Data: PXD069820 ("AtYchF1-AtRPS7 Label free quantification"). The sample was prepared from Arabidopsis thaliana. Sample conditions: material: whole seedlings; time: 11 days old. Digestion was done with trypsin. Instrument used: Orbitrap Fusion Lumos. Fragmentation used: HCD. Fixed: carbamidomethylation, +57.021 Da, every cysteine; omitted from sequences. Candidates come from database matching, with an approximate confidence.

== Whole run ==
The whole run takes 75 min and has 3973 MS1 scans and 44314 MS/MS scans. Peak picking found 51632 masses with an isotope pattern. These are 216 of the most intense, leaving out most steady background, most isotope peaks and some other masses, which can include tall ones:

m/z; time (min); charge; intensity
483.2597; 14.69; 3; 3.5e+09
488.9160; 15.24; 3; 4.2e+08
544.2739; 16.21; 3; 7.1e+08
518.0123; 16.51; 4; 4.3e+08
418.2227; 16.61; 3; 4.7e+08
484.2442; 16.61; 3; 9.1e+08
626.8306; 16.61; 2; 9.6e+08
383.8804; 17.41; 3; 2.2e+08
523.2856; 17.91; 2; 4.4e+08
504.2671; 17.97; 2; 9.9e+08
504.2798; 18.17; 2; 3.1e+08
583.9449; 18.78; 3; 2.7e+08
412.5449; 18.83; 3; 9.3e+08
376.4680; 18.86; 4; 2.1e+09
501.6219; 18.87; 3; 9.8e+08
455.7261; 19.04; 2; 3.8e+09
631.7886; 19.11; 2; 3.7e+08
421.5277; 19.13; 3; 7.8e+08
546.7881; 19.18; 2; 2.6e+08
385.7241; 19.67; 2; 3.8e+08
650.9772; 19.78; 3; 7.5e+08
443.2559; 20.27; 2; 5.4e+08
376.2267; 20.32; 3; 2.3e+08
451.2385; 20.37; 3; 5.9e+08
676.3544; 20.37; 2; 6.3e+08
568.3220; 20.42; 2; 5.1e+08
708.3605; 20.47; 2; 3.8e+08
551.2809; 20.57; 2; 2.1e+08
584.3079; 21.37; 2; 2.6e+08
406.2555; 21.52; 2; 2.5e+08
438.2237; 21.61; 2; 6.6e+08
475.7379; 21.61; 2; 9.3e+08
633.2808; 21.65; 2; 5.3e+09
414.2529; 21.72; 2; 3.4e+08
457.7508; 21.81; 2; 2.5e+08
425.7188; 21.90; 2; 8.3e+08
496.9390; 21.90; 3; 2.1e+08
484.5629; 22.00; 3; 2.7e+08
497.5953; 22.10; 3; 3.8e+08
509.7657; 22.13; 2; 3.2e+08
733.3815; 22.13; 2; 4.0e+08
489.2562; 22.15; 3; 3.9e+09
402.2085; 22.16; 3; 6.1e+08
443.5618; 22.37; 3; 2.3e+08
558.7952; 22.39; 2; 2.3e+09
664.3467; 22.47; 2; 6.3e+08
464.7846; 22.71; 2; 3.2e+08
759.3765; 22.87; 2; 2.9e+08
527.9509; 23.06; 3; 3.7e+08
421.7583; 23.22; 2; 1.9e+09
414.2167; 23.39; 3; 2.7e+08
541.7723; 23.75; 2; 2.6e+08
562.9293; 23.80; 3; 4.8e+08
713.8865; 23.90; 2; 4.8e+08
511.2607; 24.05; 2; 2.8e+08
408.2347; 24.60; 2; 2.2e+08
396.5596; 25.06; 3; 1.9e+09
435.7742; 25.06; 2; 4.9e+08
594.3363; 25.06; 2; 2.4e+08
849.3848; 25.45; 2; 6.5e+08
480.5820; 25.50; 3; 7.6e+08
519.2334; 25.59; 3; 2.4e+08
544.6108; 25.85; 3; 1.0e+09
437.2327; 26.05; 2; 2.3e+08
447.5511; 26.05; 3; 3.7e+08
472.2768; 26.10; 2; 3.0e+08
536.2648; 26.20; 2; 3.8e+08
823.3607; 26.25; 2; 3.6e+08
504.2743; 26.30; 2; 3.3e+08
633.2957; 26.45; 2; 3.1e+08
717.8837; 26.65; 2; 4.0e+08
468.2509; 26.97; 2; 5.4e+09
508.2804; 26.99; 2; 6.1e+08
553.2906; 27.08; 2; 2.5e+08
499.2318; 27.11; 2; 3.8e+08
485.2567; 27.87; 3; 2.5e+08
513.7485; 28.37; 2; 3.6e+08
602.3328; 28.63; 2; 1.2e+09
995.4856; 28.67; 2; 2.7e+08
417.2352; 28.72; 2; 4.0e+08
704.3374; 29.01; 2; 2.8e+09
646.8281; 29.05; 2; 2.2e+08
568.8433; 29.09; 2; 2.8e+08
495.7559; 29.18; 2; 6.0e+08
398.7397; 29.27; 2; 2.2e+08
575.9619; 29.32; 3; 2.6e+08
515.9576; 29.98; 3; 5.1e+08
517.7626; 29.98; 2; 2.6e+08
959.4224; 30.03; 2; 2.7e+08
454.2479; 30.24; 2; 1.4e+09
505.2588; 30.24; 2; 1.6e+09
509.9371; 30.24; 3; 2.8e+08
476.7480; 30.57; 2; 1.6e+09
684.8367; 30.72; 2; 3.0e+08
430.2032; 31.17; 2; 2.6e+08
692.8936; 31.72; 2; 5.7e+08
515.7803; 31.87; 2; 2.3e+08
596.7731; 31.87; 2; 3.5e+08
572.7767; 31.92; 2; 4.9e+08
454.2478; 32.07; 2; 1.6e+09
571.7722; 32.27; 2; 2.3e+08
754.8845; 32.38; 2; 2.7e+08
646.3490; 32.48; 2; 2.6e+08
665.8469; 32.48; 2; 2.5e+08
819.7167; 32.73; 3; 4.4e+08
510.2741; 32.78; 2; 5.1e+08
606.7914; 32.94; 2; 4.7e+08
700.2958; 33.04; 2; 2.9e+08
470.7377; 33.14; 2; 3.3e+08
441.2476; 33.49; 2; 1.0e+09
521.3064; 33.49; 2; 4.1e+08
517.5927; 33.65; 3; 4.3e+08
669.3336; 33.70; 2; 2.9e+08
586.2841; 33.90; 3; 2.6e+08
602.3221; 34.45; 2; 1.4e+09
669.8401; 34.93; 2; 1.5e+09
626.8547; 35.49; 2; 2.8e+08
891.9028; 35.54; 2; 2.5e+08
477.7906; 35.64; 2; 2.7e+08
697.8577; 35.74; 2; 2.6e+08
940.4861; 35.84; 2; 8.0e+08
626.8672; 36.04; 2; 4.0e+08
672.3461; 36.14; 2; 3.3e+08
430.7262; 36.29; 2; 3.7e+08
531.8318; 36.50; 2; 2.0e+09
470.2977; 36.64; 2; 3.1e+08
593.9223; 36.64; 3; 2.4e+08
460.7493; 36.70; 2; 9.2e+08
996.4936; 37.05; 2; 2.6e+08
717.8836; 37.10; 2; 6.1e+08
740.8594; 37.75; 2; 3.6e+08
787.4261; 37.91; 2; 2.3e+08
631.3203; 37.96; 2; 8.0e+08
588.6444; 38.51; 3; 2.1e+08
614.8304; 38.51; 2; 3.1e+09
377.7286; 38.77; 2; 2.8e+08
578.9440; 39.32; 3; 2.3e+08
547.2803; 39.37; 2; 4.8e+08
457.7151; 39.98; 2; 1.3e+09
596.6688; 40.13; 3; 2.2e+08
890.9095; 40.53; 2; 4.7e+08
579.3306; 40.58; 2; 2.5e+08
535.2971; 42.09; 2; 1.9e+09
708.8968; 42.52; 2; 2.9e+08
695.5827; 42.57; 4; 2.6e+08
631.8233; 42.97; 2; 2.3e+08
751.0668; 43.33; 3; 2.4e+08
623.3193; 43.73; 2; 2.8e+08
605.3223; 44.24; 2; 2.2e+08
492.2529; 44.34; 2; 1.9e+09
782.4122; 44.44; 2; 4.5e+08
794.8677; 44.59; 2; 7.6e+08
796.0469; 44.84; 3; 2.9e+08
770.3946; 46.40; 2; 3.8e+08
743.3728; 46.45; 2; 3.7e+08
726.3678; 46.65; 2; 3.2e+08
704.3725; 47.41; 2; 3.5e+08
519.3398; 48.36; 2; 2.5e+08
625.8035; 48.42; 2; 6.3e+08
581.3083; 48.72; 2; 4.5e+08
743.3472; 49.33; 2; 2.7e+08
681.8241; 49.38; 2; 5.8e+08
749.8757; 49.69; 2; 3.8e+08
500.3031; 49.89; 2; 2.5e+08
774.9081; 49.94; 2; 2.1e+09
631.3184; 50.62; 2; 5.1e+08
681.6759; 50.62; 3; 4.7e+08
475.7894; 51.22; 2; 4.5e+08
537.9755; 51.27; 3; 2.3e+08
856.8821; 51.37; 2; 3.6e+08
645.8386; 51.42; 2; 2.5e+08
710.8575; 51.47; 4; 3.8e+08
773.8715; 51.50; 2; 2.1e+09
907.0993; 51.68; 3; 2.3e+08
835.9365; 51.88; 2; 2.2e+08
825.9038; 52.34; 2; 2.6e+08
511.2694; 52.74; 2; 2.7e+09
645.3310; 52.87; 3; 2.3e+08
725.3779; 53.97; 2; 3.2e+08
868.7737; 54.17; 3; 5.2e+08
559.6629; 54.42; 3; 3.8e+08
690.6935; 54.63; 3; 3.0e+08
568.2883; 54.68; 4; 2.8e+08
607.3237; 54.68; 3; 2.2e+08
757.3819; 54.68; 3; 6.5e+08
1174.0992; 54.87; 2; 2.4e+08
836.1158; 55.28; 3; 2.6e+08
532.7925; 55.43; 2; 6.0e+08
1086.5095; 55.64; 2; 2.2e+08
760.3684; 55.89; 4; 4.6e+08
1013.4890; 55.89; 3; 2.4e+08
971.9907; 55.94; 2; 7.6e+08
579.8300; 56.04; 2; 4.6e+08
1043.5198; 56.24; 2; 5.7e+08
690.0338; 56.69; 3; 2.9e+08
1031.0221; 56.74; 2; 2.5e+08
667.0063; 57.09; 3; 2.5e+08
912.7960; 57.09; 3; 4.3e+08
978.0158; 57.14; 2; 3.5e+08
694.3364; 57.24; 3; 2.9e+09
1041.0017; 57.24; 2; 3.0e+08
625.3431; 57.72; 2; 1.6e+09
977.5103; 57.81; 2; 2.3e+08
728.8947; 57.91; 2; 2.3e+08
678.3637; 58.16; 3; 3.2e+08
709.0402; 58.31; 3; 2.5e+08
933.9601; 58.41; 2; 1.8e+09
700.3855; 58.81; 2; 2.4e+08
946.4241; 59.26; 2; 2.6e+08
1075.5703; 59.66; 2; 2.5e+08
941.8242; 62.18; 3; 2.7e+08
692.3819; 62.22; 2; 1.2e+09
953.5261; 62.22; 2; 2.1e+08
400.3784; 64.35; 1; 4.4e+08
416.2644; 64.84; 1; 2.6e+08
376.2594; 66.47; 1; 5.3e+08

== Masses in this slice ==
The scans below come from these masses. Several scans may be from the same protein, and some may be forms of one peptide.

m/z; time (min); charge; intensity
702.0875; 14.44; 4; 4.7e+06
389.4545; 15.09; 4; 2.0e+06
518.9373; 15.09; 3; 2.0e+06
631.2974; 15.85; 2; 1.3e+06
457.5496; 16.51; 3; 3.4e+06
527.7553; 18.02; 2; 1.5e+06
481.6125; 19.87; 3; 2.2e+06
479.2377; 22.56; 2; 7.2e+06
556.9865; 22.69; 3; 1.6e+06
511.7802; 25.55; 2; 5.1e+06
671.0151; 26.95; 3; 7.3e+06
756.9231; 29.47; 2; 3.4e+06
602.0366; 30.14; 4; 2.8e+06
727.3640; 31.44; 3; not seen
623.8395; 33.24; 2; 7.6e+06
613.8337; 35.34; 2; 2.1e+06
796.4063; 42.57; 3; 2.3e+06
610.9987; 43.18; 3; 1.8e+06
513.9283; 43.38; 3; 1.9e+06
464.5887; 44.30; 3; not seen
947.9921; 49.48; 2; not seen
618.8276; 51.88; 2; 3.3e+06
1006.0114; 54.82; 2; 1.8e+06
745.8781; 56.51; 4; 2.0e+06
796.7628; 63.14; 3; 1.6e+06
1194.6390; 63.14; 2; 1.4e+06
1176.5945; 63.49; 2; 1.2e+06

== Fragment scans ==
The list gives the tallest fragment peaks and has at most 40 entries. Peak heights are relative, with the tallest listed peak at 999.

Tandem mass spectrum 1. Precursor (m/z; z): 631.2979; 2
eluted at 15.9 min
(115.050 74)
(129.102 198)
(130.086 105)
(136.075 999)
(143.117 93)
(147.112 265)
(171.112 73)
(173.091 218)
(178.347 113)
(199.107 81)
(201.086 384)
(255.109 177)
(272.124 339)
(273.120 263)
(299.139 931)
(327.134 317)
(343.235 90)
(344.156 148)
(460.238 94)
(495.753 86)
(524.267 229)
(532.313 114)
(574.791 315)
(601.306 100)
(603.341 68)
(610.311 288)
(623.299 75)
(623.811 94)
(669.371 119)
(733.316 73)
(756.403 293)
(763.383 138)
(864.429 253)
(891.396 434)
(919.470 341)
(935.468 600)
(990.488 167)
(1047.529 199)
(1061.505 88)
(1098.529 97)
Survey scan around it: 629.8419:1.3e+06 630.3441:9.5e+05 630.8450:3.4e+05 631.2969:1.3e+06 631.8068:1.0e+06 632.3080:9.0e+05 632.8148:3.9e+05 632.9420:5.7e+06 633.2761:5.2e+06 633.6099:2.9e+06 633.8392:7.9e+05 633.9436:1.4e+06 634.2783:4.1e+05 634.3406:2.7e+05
Rank 1: YYATCQQSIK - 99%
Annotated peaks: 129.102 is y1-H2O, 130.086 is y1-NH3, 136.075 is imm. Y, 147.112 is y1, 173.091 is int AT, 299.139 is a2, 327.134 is b2, 344.156 is int QQS, 603.341 is y5, 763.383 is y6, 864.429 is y7, 935.468 is y8, 1098.529 is y9

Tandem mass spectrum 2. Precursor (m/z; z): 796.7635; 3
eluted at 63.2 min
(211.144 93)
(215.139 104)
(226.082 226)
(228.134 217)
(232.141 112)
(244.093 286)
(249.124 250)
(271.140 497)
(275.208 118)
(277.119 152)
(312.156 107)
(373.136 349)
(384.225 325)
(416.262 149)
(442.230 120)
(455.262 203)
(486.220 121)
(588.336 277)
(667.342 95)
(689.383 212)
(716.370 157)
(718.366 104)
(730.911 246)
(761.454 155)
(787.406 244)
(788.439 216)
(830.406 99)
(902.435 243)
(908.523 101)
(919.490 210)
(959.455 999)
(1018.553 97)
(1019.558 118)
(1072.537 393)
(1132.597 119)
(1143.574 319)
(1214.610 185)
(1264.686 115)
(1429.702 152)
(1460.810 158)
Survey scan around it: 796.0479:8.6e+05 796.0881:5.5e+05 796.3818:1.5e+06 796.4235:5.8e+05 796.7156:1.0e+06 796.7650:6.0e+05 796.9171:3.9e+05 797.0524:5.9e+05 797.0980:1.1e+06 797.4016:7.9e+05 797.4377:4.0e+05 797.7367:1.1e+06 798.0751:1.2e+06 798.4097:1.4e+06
Rank 1: [Acetyl]-SNELLTIDPVDLQFPFELKK - 90%
Annotated peaks: 226.082 is b2-H2O, 244.093 is b2, 275.208 is y2, 312.156 is int DPV, 373.136 is b3, 486.220 is b4, 730.911 is y12^2, 761.454 is y6, 908.523 is y7, 1019.558 is y8-NH3, 1264.686 is y10, 1460.810 is y12
Apparently also in the isolation window: FEDNFDATSNLNVMVTPTDKK (3+), giving 277.119 is b2, 588.336 is y5, 689.383 is y6, 919.490 is y8, 1018.553 is y9, 1132.597 is y10

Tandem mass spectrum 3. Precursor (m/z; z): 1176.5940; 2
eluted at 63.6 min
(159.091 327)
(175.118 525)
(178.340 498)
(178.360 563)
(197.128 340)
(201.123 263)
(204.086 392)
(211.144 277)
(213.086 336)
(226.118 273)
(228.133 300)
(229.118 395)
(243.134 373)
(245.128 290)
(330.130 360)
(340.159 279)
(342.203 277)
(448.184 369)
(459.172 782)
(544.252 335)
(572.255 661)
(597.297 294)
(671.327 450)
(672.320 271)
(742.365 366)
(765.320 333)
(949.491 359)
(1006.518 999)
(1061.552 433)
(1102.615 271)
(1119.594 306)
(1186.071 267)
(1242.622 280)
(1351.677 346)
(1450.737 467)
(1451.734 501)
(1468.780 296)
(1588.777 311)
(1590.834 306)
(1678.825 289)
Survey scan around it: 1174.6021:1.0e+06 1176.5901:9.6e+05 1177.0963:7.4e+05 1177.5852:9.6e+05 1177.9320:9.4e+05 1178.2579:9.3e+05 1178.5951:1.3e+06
Rank 1: NAFDLLAMEDLIGPDTLNYVK - 90%
Annotated peaks: 448.184 is b4, 949.491 is y8, 1006.518 is y9, 1119.594 is y10, 1678.825 is y15

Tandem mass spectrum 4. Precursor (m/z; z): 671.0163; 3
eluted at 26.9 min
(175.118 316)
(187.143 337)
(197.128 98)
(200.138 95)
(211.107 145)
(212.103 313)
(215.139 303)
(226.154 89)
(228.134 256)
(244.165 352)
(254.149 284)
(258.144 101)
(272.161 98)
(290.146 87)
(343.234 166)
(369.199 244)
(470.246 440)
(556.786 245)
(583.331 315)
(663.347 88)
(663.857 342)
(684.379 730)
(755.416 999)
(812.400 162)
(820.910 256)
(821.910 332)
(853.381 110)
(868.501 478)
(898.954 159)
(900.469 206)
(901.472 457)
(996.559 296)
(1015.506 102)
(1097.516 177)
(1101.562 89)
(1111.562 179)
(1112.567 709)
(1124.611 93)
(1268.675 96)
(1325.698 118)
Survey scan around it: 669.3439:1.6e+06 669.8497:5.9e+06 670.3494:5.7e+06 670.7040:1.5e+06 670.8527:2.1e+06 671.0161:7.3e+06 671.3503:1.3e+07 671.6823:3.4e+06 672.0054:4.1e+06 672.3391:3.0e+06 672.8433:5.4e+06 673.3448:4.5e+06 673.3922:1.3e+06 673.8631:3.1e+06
Rank 1: ITGVSNNGGSQQLATLTGHR - 99%
Annotated peaks: 175.118 is y1, 187.143 is a2, 197.128 is b2-H2O, 215.139 is b2, 244.165 is a3, 254.149 is b3-H2O, 258.144 is int TGV, 272.161 is b3, 369.199 is y3, 470.246 is y4, 583.331 is y5, 663.347 is y13^2, 684.379 is y6, 755.416 is y7, 812.400 is y16-NH3^2, 820.910 is y16^2, 868.501 is y8, 898.954 is y18^2, 996.559 is y9, 1124.611 is y10, 1268.675 is y12, 1325.698 is y13

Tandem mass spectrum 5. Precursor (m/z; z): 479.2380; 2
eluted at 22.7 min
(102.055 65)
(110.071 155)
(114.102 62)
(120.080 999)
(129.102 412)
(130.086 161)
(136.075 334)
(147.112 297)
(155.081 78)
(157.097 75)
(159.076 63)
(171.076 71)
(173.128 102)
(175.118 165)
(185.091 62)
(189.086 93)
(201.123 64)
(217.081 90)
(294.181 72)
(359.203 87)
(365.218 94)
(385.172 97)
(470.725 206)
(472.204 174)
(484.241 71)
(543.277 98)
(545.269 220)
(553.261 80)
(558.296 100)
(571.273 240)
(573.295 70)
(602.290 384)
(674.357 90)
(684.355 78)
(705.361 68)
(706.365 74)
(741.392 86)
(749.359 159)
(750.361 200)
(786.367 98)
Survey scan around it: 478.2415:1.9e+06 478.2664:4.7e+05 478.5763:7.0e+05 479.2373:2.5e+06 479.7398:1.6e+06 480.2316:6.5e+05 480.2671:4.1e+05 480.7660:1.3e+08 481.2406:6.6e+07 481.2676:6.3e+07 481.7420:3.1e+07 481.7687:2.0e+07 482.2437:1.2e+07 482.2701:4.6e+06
Rank 1: TDNYVAFK - 99%
Annotated peaks: 120.080 is imm. F, 129.102 is y1-H2O, 130.086 is y1-NH3, 136.075 is imm. Y, 147.112 is y1, 189.086 is a2, 217.081 is b2, 294.181 is y2, 365.218 is y3, 470.725 is p-NH3^2, 741.392 is y6

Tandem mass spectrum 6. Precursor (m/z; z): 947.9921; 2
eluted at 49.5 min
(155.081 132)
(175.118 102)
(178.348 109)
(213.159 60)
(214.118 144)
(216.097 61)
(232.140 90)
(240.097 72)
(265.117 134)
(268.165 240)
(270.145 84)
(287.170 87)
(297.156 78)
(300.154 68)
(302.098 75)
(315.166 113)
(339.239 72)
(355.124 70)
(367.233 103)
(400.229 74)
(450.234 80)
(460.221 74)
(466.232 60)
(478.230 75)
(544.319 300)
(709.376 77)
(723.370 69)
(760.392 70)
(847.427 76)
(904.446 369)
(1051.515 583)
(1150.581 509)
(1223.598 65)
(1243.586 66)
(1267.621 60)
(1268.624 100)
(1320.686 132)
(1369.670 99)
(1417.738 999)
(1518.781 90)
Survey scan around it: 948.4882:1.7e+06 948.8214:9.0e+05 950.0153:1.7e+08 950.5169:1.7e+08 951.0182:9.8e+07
Rank 1: GGVYTPGIVFGSTDIQQR - 99%
Annotated peaks: 155.081 is int PG, 175.118 is y1, 213.159 is int IV, 214.118 is b3, 265.117 is int YT, 268.165 is int PGI, 367.233 is int PGIV, 450.234 is a5, 460.221 is b5-H2O, 478.230 is b5, 544.319 is y4, 709.376 is y13^2, 760.392 is y6, 847.427 is y7, 904.446 is y8, 1051.515 is y9, 1150.581 is y10, 1320.686 is y12, 1417.738 is y13, 1518.781 is y14

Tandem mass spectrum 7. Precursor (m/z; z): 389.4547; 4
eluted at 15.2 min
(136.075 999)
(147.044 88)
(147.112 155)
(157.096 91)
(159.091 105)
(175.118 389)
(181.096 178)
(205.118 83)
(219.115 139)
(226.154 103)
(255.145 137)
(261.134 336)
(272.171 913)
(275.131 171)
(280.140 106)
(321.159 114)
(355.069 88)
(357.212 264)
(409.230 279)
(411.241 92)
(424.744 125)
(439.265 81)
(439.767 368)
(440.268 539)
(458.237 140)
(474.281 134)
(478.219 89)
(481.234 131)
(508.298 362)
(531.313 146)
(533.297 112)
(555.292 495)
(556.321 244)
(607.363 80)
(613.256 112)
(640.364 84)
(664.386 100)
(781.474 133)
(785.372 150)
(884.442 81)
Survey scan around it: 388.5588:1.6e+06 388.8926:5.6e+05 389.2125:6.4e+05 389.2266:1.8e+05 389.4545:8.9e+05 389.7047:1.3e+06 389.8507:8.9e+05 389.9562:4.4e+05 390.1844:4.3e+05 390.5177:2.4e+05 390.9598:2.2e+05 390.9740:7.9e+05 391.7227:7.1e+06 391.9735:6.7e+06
Rank 1: YCVRPNTGVVHPR - 99%
Annotated peaks: 136.075 is imm. Y, 157.096 is int GV, 175.118 is y1, 205.118 is y3^2, 255.145 is y2-NH3, 272.171 is y2, 357.212 is int TGVV, 409.230 is y3, 411.241 is y11^3, 508.298 is y4, 607.363 is y5, 664.386 is y6

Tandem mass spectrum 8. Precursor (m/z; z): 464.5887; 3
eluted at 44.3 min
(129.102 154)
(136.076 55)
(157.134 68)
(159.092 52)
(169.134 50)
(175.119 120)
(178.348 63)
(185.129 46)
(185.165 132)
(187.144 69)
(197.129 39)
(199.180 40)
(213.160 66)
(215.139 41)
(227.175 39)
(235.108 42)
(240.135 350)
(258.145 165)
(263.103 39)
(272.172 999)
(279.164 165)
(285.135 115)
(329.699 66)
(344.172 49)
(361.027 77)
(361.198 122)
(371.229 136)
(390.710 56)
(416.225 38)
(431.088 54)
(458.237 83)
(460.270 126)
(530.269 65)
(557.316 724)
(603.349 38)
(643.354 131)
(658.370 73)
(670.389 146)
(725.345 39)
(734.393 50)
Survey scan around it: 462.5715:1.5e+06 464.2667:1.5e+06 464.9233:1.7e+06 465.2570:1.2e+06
Rank 1: VLKDFMTPVWR - 99%
Annotated peaks: 159.092 is imm. W, 175.119 is y1, 185.165 is a2, 213.160 is b2, 279.164 is y4^2, 344.172 is y2-NH3, 361.198 is y2, 458.237 is b8-NH3^2, 460.270 is y3, 557.316 is y4, 603.349 is b5, 658.370 is y5, 734.393 is b6

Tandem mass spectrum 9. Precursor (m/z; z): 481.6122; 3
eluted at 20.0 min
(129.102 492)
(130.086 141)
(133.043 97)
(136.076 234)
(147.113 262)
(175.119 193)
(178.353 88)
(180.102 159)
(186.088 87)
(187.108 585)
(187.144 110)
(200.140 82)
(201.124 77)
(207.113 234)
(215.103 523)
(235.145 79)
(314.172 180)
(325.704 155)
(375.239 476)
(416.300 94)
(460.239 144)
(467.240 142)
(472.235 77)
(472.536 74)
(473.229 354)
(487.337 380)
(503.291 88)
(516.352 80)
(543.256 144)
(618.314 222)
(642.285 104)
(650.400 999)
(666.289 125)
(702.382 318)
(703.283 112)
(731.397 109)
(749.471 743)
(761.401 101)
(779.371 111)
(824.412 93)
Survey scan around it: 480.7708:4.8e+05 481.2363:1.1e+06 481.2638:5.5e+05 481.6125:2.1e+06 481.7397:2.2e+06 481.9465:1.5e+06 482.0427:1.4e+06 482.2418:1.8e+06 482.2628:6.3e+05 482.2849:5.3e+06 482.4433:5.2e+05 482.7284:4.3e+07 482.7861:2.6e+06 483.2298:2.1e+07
Rank 1: LKQAVTAIDEVQK - 90%
Annotated peaks: 129.102 is y1-H2O, 130.086 is y1-NH3, 147.113 is y1, 503.291 is y4, 618.314 is y5, 731.397 is y6

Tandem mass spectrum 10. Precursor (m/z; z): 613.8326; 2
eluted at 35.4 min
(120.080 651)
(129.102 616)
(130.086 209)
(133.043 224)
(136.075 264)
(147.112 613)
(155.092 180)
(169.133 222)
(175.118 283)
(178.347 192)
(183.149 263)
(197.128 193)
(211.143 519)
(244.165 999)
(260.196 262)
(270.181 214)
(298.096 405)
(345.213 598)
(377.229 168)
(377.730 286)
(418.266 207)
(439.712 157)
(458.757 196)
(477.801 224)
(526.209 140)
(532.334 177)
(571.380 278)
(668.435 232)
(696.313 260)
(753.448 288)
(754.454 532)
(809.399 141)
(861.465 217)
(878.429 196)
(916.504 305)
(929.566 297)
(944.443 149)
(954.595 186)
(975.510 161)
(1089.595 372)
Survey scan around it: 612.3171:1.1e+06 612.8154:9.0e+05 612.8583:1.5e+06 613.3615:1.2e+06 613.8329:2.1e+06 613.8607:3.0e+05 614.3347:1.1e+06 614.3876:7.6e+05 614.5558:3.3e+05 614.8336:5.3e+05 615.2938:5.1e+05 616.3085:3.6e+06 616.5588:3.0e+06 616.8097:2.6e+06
Rank 1: HCLDLGISALK - 99%
Annotated peaks: 129.102 is y1-H2O, 130.086 is y1-NH3, 133.043 is imm. C(cam), 147.112 is y1, 260.196 is y2, 298.096 is b2, 418.266 is y4, 439.712 is b8-H2O^2, 526.209 is b4, 696.313 is b6, 809.399 is b7, 929.566 is y9, 1089.595 is y10

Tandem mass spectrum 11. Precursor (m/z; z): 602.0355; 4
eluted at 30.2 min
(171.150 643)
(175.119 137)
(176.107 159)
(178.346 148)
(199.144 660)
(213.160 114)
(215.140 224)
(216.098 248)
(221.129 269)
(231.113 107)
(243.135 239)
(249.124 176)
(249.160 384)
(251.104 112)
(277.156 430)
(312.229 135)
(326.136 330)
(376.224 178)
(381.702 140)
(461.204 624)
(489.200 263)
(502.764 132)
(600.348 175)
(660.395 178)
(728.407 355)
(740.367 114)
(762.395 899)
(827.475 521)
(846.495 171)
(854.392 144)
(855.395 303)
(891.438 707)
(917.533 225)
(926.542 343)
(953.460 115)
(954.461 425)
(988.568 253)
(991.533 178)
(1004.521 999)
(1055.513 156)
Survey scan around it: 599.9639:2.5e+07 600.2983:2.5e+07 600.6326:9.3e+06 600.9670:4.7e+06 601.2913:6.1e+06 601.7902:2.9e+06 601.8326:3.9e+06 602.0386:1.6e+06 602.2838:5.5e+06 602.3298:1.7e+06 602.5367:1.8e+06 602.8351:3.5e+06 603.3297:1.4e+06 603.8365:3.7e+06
Rank 1: IETGHEDIVHDVQMDYYGKR - 60% or another sequence or form - 40%
Annotated peaks: 175.119 is y1, 215.140 is a2, 243.135 is b2
Apparently also in the isolation window: VVLECGGTVLR (2+), giving 199.144 is b2, 312.229 is b3, 762.395 is y7, 891.438 is y8, 1004.521 is y9

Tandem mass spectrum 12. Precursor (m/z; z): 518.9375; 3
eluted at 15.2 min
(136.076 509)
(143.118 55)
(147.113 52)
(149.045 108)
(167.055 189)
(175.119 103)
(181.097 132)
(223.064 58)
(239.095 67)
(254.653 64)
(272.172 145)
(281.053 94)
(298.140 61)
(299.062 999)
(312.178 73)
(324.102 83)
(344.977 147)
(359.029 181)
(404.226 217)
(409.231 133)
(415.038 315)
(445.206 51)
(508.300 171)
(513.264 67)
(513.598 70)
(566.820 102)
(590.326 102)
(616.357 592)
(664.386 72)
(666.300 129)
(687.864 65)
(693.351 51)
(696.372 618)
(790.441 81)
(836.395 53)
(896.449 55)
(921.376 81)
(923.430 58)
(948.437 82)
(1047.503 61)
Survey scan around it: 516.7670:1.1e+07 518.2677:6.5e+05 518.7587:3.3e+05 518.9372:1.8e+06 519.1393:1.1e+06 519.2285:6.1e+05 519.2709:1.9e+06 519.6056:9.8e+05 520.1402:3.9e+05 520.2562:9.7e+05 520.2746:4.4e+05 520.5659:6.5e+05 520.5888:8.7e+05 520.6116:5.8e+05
The same neutral mass as scan 7, in a different charge state and at about the same time. The peaks in common include scan 7's y1, y2, y3, y4 and y6.
Rank 1: YCVRPNTGVVHPR - 99%
Annotated peaks: 136.076 is imm. Y, 175.119 is y1, 254.653 is y4^2, 272.172 is y2, 324.102 is b2, 409.231 is y3, 508.300 is y4, 513.264 is p-NH3^3, 513.598 is p-NH3^3 13C, 566.820 is y10^2, 616.357 is y11^2, 664.386 is y6, 687.864 is y12-NH3^2, 696.372 is y12^2, 948.437 is b8, 1047.503 is b9

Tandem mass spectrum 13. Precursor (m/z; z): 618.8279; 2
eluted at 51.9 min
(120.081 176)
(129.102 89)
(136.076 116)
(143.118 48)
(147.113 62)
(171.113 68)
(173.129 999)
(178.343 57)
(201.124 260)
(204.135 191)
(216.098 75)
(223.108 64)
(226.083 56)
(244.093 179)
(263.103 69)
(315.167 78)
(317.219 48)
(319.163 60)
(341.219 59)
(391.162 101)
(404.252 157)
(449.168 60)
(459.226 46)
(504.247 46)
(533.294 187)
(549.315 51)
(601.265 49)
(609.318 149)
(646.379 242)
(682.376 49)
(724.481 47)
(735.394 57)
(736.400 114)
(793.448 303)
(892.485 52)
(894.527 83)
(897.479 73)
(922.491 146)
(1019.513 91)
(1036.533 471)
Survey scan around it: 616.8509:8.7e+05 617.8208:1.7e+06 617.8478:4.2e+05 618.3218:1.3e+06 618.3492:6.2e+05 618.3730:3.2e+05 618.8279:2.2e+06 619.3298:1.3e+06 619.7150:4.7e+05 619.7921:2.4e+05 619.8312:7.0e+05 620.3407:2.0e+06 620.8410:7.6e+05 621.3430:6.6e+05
Rank 1: SINEFIESLGK - 99%
Annotated peaks: 120.081 is imm. F, 129.102 is y1-H2O, 143.118 is int LG-CO, 147.113 is y1, 171.113 is int LG, 173.129 is a2, 201.124 is b2, 204.135 is y2, 216.098 is int NE-CO, 226.083 is int NE-H2O, 244.093 is int NE, 315.167 is b3, 317.219 is y3, 391.162 is int NEF, 404.252 is y4, 504.247 is int INEF, 533.294 is y5, 646.379 is y6, 793.448 is y7, 922.491 is y8, 1019.513 is y9-NH3, 1036.533 is y9

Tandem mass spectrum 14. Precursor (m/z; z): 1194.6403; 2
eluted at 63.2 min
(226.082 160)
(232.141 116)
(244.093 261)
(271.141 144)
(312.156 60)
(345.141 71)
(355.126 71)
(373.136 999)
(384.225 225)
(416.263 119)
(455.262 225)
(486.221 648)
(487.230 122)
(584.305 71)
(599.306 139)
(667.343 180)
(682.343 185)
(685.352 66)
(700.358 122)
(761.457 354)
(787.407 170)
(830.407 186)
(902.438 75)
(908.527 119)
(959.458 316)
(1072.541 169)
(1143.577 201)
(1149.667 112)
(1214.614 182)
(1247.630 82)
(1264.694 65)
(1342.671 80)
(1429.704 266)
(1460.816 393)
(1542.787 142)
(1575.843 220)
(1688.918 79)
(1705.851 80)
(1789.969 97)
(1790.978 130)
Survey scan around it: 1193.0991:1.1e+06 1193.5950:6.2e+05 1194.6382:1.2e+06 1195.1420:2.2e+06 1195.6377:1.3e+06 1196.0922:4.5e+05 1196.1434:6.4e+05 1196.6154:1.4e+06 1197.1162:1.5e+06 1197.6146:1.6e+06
The same neutral mass as scan 2, in a different charge state and at about the same time. The peaks in common include scan 2's b2, b3, b4, y6, y7, y10 and y12.
Rank 1: [Acetyl]-SNELLTIDPVDLQFPFELKK - 99%
Annotated peaks: 226.082 is b2-H2O, 244.093 is b2, 312.156 is int DPV, 345.141 is a3, 355.126 is b3-H2O, 373.136 is b3, 486.221 is b4, 599.306 is b5, 682.343 is b6-H2O, 700.358 is b6, 761.457 is y6, 908.527 is y7, 1149.667 is y9, 1264.694 is y10, 1460.816 is y12, 1575.843 is y13, 1688.918 is y14, 1789.969 is y15, 1790.978 is y15 13C

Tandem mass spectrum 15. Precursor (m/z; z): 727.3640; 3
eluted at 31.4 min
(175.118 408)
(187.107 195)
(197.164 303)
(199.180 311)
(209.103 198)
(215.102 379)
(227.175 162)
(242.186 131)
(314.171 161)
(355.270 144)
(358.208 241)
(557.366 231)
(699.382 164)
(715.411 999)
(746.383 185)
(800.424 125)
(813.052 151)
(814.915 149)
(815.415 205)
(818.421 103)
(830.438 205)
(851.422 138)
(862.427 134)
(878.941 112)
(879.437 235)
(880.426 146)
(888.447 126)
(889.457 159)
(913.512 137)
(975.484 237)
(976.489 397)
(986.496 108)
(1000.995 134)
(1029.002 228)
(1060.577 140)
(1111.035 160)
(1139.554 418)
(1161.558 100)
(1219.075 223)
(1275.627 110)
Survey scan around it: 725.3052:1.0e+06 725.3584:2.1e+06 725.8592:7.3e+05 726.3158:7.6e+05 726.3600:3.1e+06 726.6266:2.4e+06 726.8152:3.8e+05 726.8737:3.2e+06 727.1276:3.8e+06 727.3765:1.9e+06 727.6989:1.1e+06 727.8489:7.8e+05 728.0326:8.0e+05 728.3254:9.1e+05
Rank 1: AHGVETVDSSHFITPENIAR - 90%
Annotated peaks: 175.118 is y1, 209.103 is b2, 699.382 is y6, 800.424 is y7, 913.512 is y8, 986.496 is y18^2, 1060.577 is y9

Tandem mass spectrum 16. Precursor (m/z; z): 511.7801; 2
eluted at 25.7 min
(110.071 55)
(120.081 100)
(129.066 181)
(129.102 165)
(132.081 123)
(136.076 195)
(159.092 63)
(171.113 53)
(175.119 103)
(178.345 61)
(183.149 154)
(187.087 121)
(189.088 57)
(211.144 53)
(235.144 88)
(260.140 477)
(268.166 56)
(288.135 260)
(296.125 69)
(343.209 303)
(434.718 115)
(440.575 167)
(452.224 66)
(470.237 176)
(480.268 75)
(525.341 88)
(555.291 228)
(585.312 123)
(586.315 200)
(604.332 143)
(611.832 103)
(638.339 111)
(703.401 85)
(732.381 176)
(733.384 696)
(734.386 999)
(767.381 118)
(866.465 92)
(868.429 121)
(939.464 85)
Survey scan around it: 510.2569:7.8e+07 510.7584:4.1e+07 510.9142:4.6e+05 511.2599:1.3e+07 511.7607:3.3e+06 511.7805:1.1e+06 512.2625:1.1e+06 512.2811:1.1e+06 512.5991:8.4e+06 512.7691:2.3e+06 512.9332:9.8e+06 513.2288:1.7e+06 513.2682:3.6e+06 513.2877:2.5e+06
Rank 1: GVYVADIGTK - 90%
Annotated peaks: 129.102 is a2, 136.076 is imm. Y, 586.315 is y6-H2O, 604.332 is y6, 703.401 is y7, 866.465 is y8
Apparently also in the isolation window: ESPLGLATESAHPAR (3+), giving 175.119 is y1, 343.209 is y3, 480.268 is y4, 638.339 is y6, 767.381 is y7, 868.429 is y8, 939.464 is y9

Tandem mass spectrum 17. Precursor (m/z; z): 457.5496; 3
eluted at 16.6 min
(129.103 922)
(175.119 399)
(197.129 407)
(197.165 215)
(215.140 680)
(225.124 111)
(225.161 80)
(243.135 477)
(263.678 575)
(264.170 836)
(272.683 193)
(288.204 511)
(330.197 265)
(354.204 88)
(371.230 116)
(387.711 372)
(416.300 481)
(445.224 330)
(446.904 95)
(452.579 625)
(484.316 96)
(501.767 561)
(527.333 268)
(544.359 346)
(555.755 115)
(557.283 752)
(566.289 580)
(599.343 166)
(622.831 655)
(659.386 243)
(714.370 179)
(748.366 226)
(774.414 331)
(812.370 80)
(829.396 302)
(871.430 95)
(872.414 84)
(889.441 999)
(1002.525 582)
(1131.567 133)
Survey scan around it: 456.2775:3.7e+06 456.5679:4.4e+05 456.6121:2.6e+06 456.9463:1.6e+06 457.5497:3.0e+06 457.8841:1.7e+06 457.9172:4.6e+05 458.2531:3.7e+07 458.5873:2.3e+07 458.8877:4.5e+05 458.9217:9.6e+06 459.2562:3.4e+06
Rank 1: ELENHPDFNAGK - 60% or another sequence or form - 40%
Annotated peaks: 129.103 is y1-H2O, 215.140 is a2, 225.124 is b2-H2O, 243.135 is b2, 555.755 is y10-H2O^2, 748.366 is y7
Apparently also in the isolation window: KLEIDDDQKLR (3+), giving 175.119 is y1, 288.204 is y2, 371.230 is b3, 416.300 is y3, 484.316 is b4, 544.359 is y4, 599.343 is b5, 659.386 is y5, 714.370 is b6, 774.414 is y6, 829.396 is b7, 889.441 is y7, 1002.525 is y8, 1131.567 is y9

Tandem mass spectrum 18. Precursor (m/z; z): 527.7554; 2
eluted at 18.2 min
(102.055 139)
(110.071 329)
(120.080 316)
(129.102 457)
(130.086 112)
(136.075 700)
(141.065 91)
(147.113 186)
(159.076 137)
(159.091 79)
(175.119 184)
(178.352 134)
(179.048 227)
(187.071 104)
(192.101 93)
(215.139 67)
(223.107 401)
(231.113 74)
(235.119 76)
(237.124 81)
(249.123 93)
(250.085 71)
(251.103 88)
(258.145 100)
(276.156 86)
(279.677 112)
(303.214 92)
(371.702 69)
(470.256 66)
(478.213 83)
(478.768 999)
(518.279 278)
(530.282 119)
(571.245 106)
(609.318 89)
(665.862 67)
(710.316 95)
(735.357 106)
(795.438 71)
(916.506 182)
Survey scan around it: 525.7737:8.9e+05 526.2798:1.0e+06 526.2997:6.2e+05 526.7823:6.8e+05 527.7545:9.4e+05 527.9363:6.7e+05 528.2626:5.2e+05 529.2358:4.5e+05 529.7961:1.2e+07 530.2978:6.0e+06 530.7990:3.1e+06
Rank 1: IHGDPVVSAC - 35% or RLM[Oxidation]TMEEK via the M+1 peak - 10% or another sequence or form - 55%
The evidence is split between these peptides.
Annotated peaks, taking the likeliest candidate: 110.071 is imm. H, 179.048 is y1, 250.085 is y2

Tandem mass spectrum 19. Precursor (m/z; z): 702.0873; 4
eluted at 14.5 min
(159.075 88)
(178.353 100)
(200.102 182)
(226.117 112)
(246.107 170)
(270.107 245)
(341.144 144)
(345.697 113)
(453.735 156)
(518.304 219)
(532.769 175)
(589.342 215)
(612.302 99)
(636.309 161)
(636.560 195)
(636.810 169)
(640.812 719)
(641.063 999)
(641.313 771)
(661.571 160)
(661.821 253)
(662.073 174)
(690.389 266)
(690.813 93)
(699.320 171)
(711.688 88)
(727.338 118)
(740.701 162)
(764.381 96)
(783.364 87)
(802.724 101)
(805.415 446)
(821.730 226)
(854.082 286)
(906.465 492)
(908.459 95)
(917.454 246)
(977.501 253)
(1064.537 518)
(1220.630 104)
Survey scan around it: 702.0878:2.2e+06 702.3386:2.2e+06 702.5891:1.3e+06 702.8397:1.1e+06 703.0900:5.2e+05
Rank 1: SGTPGDASGNKPQTDATGVSATDTASQKR - 99%
Annotated peaks: 159.075 is int GT, 226.117 is int PQ, 246.107 is b3, 270.107 is int PGD, 341.144 is int PGDA, 345.697 is y6^2, 453.735 is y8^2, 518.304 is y4, 532.769 is y10^2, 589.342 is y5, 640.812 is y26^4, 641.063 is y26^4 13C, 641.313 is y26^4 13C2, 690.389 is y6, 711.688 is y21^3, 740.701 is y22^3, 764.381 is y23^3, 802.724 is y24^3, 805.415 is y7, 821.730 is y25^3, 854.082 is y26^3, 906.465 is y8, 917.454 is y18^2, 977.501 is y9, 1064.537 is y10, 1220.630 is y12

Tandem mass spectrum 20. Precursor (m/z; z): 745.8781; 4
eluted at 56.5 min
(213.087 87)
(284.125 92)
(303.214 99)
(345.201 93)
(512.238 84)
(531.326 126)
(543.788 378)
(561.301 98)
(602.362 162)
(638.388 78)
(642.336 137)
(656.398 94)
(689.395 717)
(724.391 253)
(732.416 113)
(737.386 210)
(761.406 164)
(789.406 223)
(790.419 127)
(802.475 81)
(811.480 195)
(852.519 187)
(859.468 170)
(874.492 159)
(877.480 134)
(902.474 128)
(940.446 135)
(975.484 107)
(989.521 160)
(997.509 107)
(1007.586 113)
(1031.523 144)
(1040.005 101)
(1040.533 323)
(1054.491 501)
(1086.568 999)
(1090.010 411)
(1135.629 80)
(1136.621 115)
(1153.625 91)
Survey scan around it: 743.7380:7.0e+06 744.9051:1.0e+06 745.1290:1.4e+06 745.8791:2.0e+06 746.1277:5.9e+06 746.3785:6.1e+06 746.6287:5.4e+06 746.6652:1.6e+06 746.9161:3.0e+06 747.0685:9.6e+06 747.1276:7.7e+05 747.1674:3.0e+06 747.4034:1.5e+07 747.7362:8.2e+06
Rank 1: RPPGYAFLEFDDERDALDAISALDRK - 90%
Annotated peaks: 303.214 is y2, 345.201 is y6^2, 531.326 is y4, 602.362 is y5, 642.336 is b6, 689.395 is y6, 761.406 is a7, 789.406 is b7, 802.475 is y7, 975.484 is y17^2, 1031.523 is b9, 1040.005 is y18^2, 1054.491 is b18^2, 1090.010 is b19^2

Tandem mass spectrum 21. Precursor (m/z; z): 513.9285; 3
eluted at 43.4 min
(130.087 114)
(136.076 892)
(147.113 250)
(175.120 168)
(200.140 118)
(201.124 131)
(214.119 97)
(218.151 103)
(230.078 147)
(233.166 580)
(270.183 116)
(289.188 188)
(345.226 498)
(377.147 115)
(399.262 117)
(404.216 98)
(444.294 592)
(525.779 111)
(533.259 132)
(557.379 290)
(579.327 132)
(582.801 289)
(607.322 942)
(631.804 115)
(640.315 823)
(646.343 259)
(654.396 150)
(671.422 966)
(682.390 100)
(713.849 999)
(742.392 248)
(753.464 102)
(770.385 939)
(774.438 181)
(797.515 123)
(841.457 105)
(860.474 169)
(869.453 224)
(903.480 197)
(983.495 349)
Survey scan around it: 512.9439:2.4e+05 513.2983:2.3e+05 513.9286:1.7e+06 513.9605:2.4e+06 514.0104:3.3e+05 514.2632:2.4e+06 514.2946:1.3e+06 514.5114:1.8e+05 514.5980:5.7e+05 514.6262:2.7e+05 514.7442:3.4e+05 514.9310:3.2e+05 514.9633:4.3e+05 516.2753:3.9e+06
Rank 1: LFDNFEKLEDAAK - 99%
Annotated peaks: 130.087 is y1-NH3, 147.113 is y1, 200.140 is y2-H2O, 201.124 is y2-NH3, 218.151 is y2, 233.166 is a2, 289.188 is y3, 377.147 is int FDN, 404.216 is y4, 525.779 is y9^2, 533.259 is y5, 582.801 is y10^2, 631.804 is y11-NH3^2, 640.315 is y11^2, 646.343 is y6, 713.849 is y12^2, 774.438 is y7, 903.480 is y8

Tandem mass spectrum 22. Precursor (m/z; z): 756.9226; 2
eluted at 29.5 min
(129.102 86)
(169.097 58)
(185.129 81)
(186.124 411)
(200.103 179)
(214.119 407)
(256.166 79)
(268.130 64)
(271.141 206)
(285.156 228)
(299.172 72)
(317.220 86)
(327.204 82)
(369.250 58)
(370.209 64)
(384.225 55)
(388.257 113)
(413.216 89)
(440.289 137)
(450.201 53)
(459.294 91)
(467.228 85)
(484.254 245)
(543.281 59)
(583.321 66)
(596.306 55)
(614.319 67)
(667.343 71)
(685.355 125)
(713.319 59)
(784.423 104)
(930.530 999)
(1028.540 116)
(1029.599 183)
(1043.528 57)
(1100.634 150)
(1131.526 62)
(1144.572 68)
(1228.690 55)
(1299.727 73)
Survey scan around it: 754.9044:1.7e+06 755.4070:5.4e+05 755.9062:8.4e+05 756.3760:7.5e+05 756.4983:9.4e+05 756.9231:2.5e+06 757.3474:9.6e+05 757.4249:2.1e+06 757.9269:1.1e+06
Rank 1: NVAQAVPSTSVAAAVK - 99%
Annotated peaks: 129.102 is y1-H2O, 186.124 is a2, 200.103 is int AQ, 214.119 is b2, 268.130 is b3-NH3, 271.141 is int AQA, 285.156 is b3, 299.172 is int VAQ, 317.220 is y3, 370.209 is int VAQA, 388.257 is y4, 413.216 is b4, 459.294 is y5, 467.228 is b5-NH3, 484.254 is b5, 543.281 is int PSTSVA, 583.321 is b6, 930.530 is y10, 1029.599 is y11, 1100.634 is y12, 1228.690 is y13, 1299.727 is y14

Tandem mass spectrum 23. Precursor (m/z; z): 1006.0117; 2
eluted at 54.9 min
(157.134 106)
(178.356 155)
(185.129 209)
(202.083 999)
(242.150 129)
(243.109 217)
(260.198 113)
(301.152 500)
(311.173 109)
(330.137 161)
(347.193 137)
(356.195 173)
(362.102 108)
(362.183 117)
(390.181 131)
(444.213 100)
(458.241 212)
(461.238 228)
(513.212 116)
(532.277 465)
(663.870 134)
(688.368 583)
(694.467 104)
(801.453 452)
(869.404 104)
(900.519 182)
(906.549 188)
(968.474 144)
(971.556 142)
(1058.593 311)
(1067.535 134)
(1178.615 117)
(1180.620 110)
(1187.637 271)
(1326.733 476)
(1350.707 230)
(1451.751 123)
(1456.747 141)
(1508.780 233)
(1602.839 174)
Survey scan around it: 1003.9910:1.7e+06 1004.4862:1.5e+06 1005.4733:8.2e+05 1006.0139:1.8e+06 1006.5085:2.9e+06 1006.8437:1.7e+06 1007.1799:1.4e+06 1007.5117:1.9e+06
Rank 1: IAGNFGTYESAVLGVANAEK - 99%
Annotated peaks: 157.134 is a2, 185.129 is b2, 242.150 is b3, 243.109 is int AGN, 347.193 is y3, 356.195 is b4, 390.181 is int AGNF, 444.213 is y4-NH3, 461.238 is y4, 532.277 is y5, 688.368 is y7, 801.453 is y8, 900.519 is y9, 971.556 is y10, 1058.593 is y11, 1187.637 is y12, 1350.707 is y13, 1451.751 is y14, 1508.780 is y15

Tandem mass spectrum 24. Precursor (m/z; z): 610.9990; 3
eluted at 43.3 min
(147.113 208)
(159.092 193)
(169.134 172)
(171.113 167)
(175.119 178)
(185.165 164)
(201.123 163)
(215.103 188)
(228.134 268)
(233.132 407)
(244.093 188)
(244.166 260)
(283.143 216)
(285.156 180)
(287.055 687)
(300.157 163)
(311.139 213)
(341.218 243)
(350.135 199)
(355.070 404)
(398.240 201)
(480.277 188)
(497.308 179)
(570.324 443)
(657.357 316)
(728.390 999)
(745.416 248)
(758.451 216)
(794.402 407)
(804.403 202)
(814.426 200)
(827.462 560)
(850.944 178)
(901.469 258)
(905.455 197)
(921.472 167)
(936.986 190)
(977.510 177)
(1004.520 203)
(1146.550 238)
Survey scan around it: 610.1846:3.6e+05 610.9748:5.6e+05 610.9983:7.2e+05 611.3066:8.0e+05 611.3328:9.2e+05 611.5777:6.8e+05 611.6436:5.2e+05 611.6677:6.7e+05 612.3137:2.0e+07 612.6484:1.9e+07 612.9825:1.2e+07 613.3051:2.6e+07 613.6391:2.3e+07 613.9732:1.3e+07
Rank 1: DKFLLQCVVASPGATPK - 99%
Annotated peaks: 147.113 is y1, 171.113 is int VA, 228.134 is y5-H2O^2, 244.166 is y2, 398.240 is y4-H2O, 570.324 is y6, 657.357 is y7, 728.390 is y8, 827.462 is y9, 905.455 is b7, 1004.520 is b8

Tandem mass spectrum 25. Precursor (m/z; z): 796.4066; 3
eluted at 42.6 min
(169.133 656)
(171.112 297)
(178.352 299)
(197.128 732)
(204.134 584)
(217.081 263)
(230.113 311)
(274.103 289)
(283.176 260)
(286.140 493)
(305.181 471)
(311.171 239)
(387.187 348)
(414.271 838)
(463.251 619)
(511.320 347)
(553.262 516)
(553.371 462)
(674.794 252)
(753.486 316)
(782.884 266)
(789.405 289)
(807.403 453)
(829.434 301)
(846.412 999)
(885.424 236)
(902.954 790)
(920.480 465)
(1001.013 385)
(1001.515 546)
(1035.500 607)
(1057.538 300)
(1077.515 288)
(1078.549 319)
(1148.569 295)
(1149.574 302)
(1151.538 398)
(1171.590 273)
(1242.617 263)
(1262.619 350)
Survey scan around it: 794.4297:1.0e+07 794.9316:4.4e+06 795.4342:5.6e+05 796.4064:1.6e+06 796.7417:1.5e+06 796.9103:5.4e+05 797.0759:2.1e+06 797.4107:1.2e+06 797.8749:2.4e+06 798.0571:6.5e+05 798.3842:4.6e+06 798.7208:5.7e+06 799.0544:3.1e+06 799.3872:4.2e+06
Rank 1: IGDTPVIGAGTYANHLCAISATGK - 99%
Annotated peaks: 169.133 is int PV-CO, 171.112 is b2, 197.128 is int PV, 204.134 is y2, 217.081 is int DT, 230.113 is int AGT, 274.103 is int GDT, 286.140 is b3, 305.181 is y3, 387.187 is b4, 463.251 is y5, 807.403 is y8, 846.412 is y17^2, 902.954 is y18^2, 920.480 is y9, 1001.013 is y20^2, 1001.515 is y20^2 13C, 1057.538 is y10, 1171.590 is y11, 1242.617 is y12

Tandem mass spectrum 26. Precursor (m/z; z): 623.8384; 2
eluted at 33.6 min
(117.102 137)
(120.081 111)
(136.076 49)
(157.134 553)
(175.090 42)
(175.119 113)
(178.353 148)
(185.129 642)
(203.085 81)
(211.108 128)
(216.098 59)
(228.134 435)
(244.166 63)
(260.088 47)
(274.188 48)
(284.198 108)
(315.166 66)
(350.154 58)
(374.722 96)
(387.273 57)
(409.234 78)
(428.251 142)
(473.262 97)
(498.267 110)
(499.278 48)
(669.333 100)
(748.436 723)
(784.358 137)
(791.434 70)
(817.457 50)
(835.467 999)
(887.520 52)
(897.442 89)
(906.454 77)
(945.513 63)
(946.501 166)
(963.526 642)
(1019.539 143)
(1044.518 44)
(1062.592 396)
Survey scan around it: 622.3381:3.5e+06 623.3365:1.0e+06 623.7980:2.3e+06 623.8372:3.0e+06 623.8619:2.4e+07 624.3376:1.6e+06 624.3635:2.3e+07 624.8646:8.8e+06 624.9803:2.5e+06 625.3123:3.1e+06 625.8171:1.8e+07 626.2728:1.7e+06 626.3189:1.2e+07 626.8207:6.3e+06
Rank 1: VQLDYTVPSPK - 99%
Annotated peaks: 136.076 is imm. Y, 211.108 is b2-NH3, 228.134 is b2, 244.166 is y2, 428.251 is y4, 791.434 is y7, 906.454 is y8, 1019.539 is y9
Apparently also in the isolation window: AIVQSPTYIVR (2+), giving 175.119 is y1, 185.129 is b2, 274.188 is y2, 284.198 is b3, 387.273 is y3, 748.436 is y6, 835.467 is y7, 963.526 is y8, 1062.592 is y9

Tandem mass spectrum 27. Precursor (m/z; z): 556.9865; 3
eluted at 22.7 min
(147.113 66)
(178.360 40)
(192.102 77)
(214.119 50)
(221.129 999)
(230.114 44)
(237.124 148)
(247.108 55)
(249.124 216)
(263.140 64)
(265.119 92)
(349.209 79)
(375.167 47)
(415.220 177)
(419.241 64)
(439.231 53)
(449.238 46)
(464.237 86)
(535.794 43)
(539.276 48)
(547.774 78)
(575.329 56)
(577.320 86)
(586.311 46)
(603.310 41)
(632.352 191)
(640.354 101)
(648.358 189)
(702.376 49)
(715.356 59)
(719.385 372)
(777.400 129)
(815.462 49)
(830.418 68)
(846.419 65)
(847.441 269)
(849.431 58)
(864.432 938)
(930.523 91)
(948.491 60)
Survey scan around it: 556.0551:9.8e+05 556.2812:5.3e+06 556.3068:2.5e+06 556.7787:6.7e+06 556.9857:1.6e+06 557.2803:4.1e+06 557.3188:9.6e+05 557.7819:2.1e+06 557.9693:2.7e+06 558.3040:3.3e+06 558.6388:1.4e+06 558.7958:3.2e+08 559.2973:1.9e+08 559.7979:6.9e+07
Rank 1: RNVAQAVPSTSVAAAVK - 85% or another sequence or form - 15%
Annotated peaks: 147.113 is y1, 214.119 is int AAA, 221.129 is b4^2, 547.774 is b11-NH3^2, 632.352 is b13-H2O^2, 640.354 is b6, 815.462 is y9-H2O, 930.523 is y10
Apparently also in the isolation window: TFSEALDTTK (2+), giving 249.124 is b2, 349.209 is y3, 464.237 is y4, 577.320 is y5, 648.358 is y6, 777.400 is y7, 864.432 is y8

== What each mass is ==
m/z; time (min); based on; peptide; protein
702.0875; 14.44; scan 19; SGTPGDASGNKPQTDATGVSATDTASQKR; At1g48610
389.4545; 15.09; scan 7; YCVRPNTGVVHPR; PVA12
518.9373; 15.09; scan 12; YCVRPNTGVVHPR; PVA12
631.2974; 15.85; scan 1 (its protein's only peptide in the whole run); YYATCQQSIK; SCPL48 (rests on one peptide)
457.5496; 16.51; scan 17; ELENHPDFNAGK (uncertain); At5g08100, if the peptide is right
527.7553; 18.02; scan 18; IHGDPVVSAC (only a guess); At5g39410, if the peptide is right
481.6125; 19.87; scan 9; LKQAVTAIDEVQK; At1g48610
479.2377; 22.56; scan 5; TDNYVAFK; PVA12 (or a close relative)
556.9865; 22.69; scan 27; RNVAQAVPSTSVAAAVK; At1g48610
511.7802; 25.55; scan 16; GVYVADIGTK; PNSL3
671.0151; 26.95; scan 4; ITGVSNNGGSQQLATLTGHR; SEC13B
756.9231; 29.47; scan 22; NVAQAVPSTSVAAAVK; At1g48610
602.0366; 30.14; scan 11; IETGHEDIVHDVQMDYYGKR (uncertain); SEC13B, if the peptide is right
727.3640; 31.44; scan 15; AHGVETVDSSHFITPENIAR; At5g08100
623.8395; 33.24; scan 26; VQLDYTVPSPK; At5g08100
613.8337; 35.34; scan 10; HCLDLGISALK; At5g08100
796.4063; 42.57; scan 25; IGDTPVIGAGTYANHLCAISATGK; At5g08100
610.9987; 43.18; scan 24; DKFLLQCVVASPGATPK; PVA12
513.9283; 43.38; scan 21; LFDNFEKLEDAAK; PNSL3
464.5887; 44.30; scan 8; VLKDFMTPVWR; SEC13B
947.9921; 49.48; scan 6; GGVYTPGIVFGSTDIQQR; At5g39410
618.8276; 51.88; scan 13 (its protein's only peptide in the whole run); SINEFIESLGK; UGT74B1 (rests on one peptide)
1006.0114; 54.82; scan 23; IAGNFGTYESAVLGVANAEK; At5g39410
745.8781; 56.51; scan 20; RPPGYAFLEFDDERDALDAISALDRK; RSZ21
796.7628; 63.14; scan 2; [Acetyl]-SNELLTIDPVDLQFPFELKK; PVA12
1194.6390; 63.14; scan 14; [Acetyl]-SNELLTIDPVDLQFPFELKK; PVA12
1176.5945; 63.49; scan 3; NAFDLLAMEDLIGPDTLNYVK; PNSL3

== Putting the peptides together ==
- Scans 2, 5, 7, 12, 14 and 24: 4 peptides of Vesicle-associated protein 1-2 (PVA12, Q9SHC8). These scans cover residues 2-21, 33-40, 49-61 and 84-100 of its 239 residues. 1 of the peptides could also come from a close relative.
- Scans 3, 16 and 21: 3 peptides of Photosynthetic NDH subunit of lumenal location 3, chloroplastic (PNSL3, Q9SGH4). These scans cover residues 108-117, 126-146 and 182-194 of its 220 residues.
- Scans 4 and 8: 2 peptides of Protein transport protein SEC13 homolog B (SEC13B, O64740). These scans cover residues 37-56 and 254-264 of its 302 residues. Scan 11 may belong here too.
- Scans 6 and 23: 2 peptides of Probable mitochondrial saccharopine dehydrogenase-like oxidoreductase At5g39410 (At5g39410, Q8LGI2). These scans cover residues 191-210 and 419-436 of its 454 residues. Scan 18 may belong here too.
- Scans 9, 19, 22 and 27: 4 peptides of Putative DNA-binding protein At1g48610 (At1g48610, Q94AD1). These scans cover residues 18-46, 78-94 and 195-207 of its 212 residues.
- Scans 10, 15, 25 and 26: 4 peptides of Isoaspartyl peptidase/L-asparaginase 1 (At5g08100, P50287). These scans cover residues 33-43, 132-151, 161-171 and 212-235 of its 315 residues. Scan 17 may belong here too.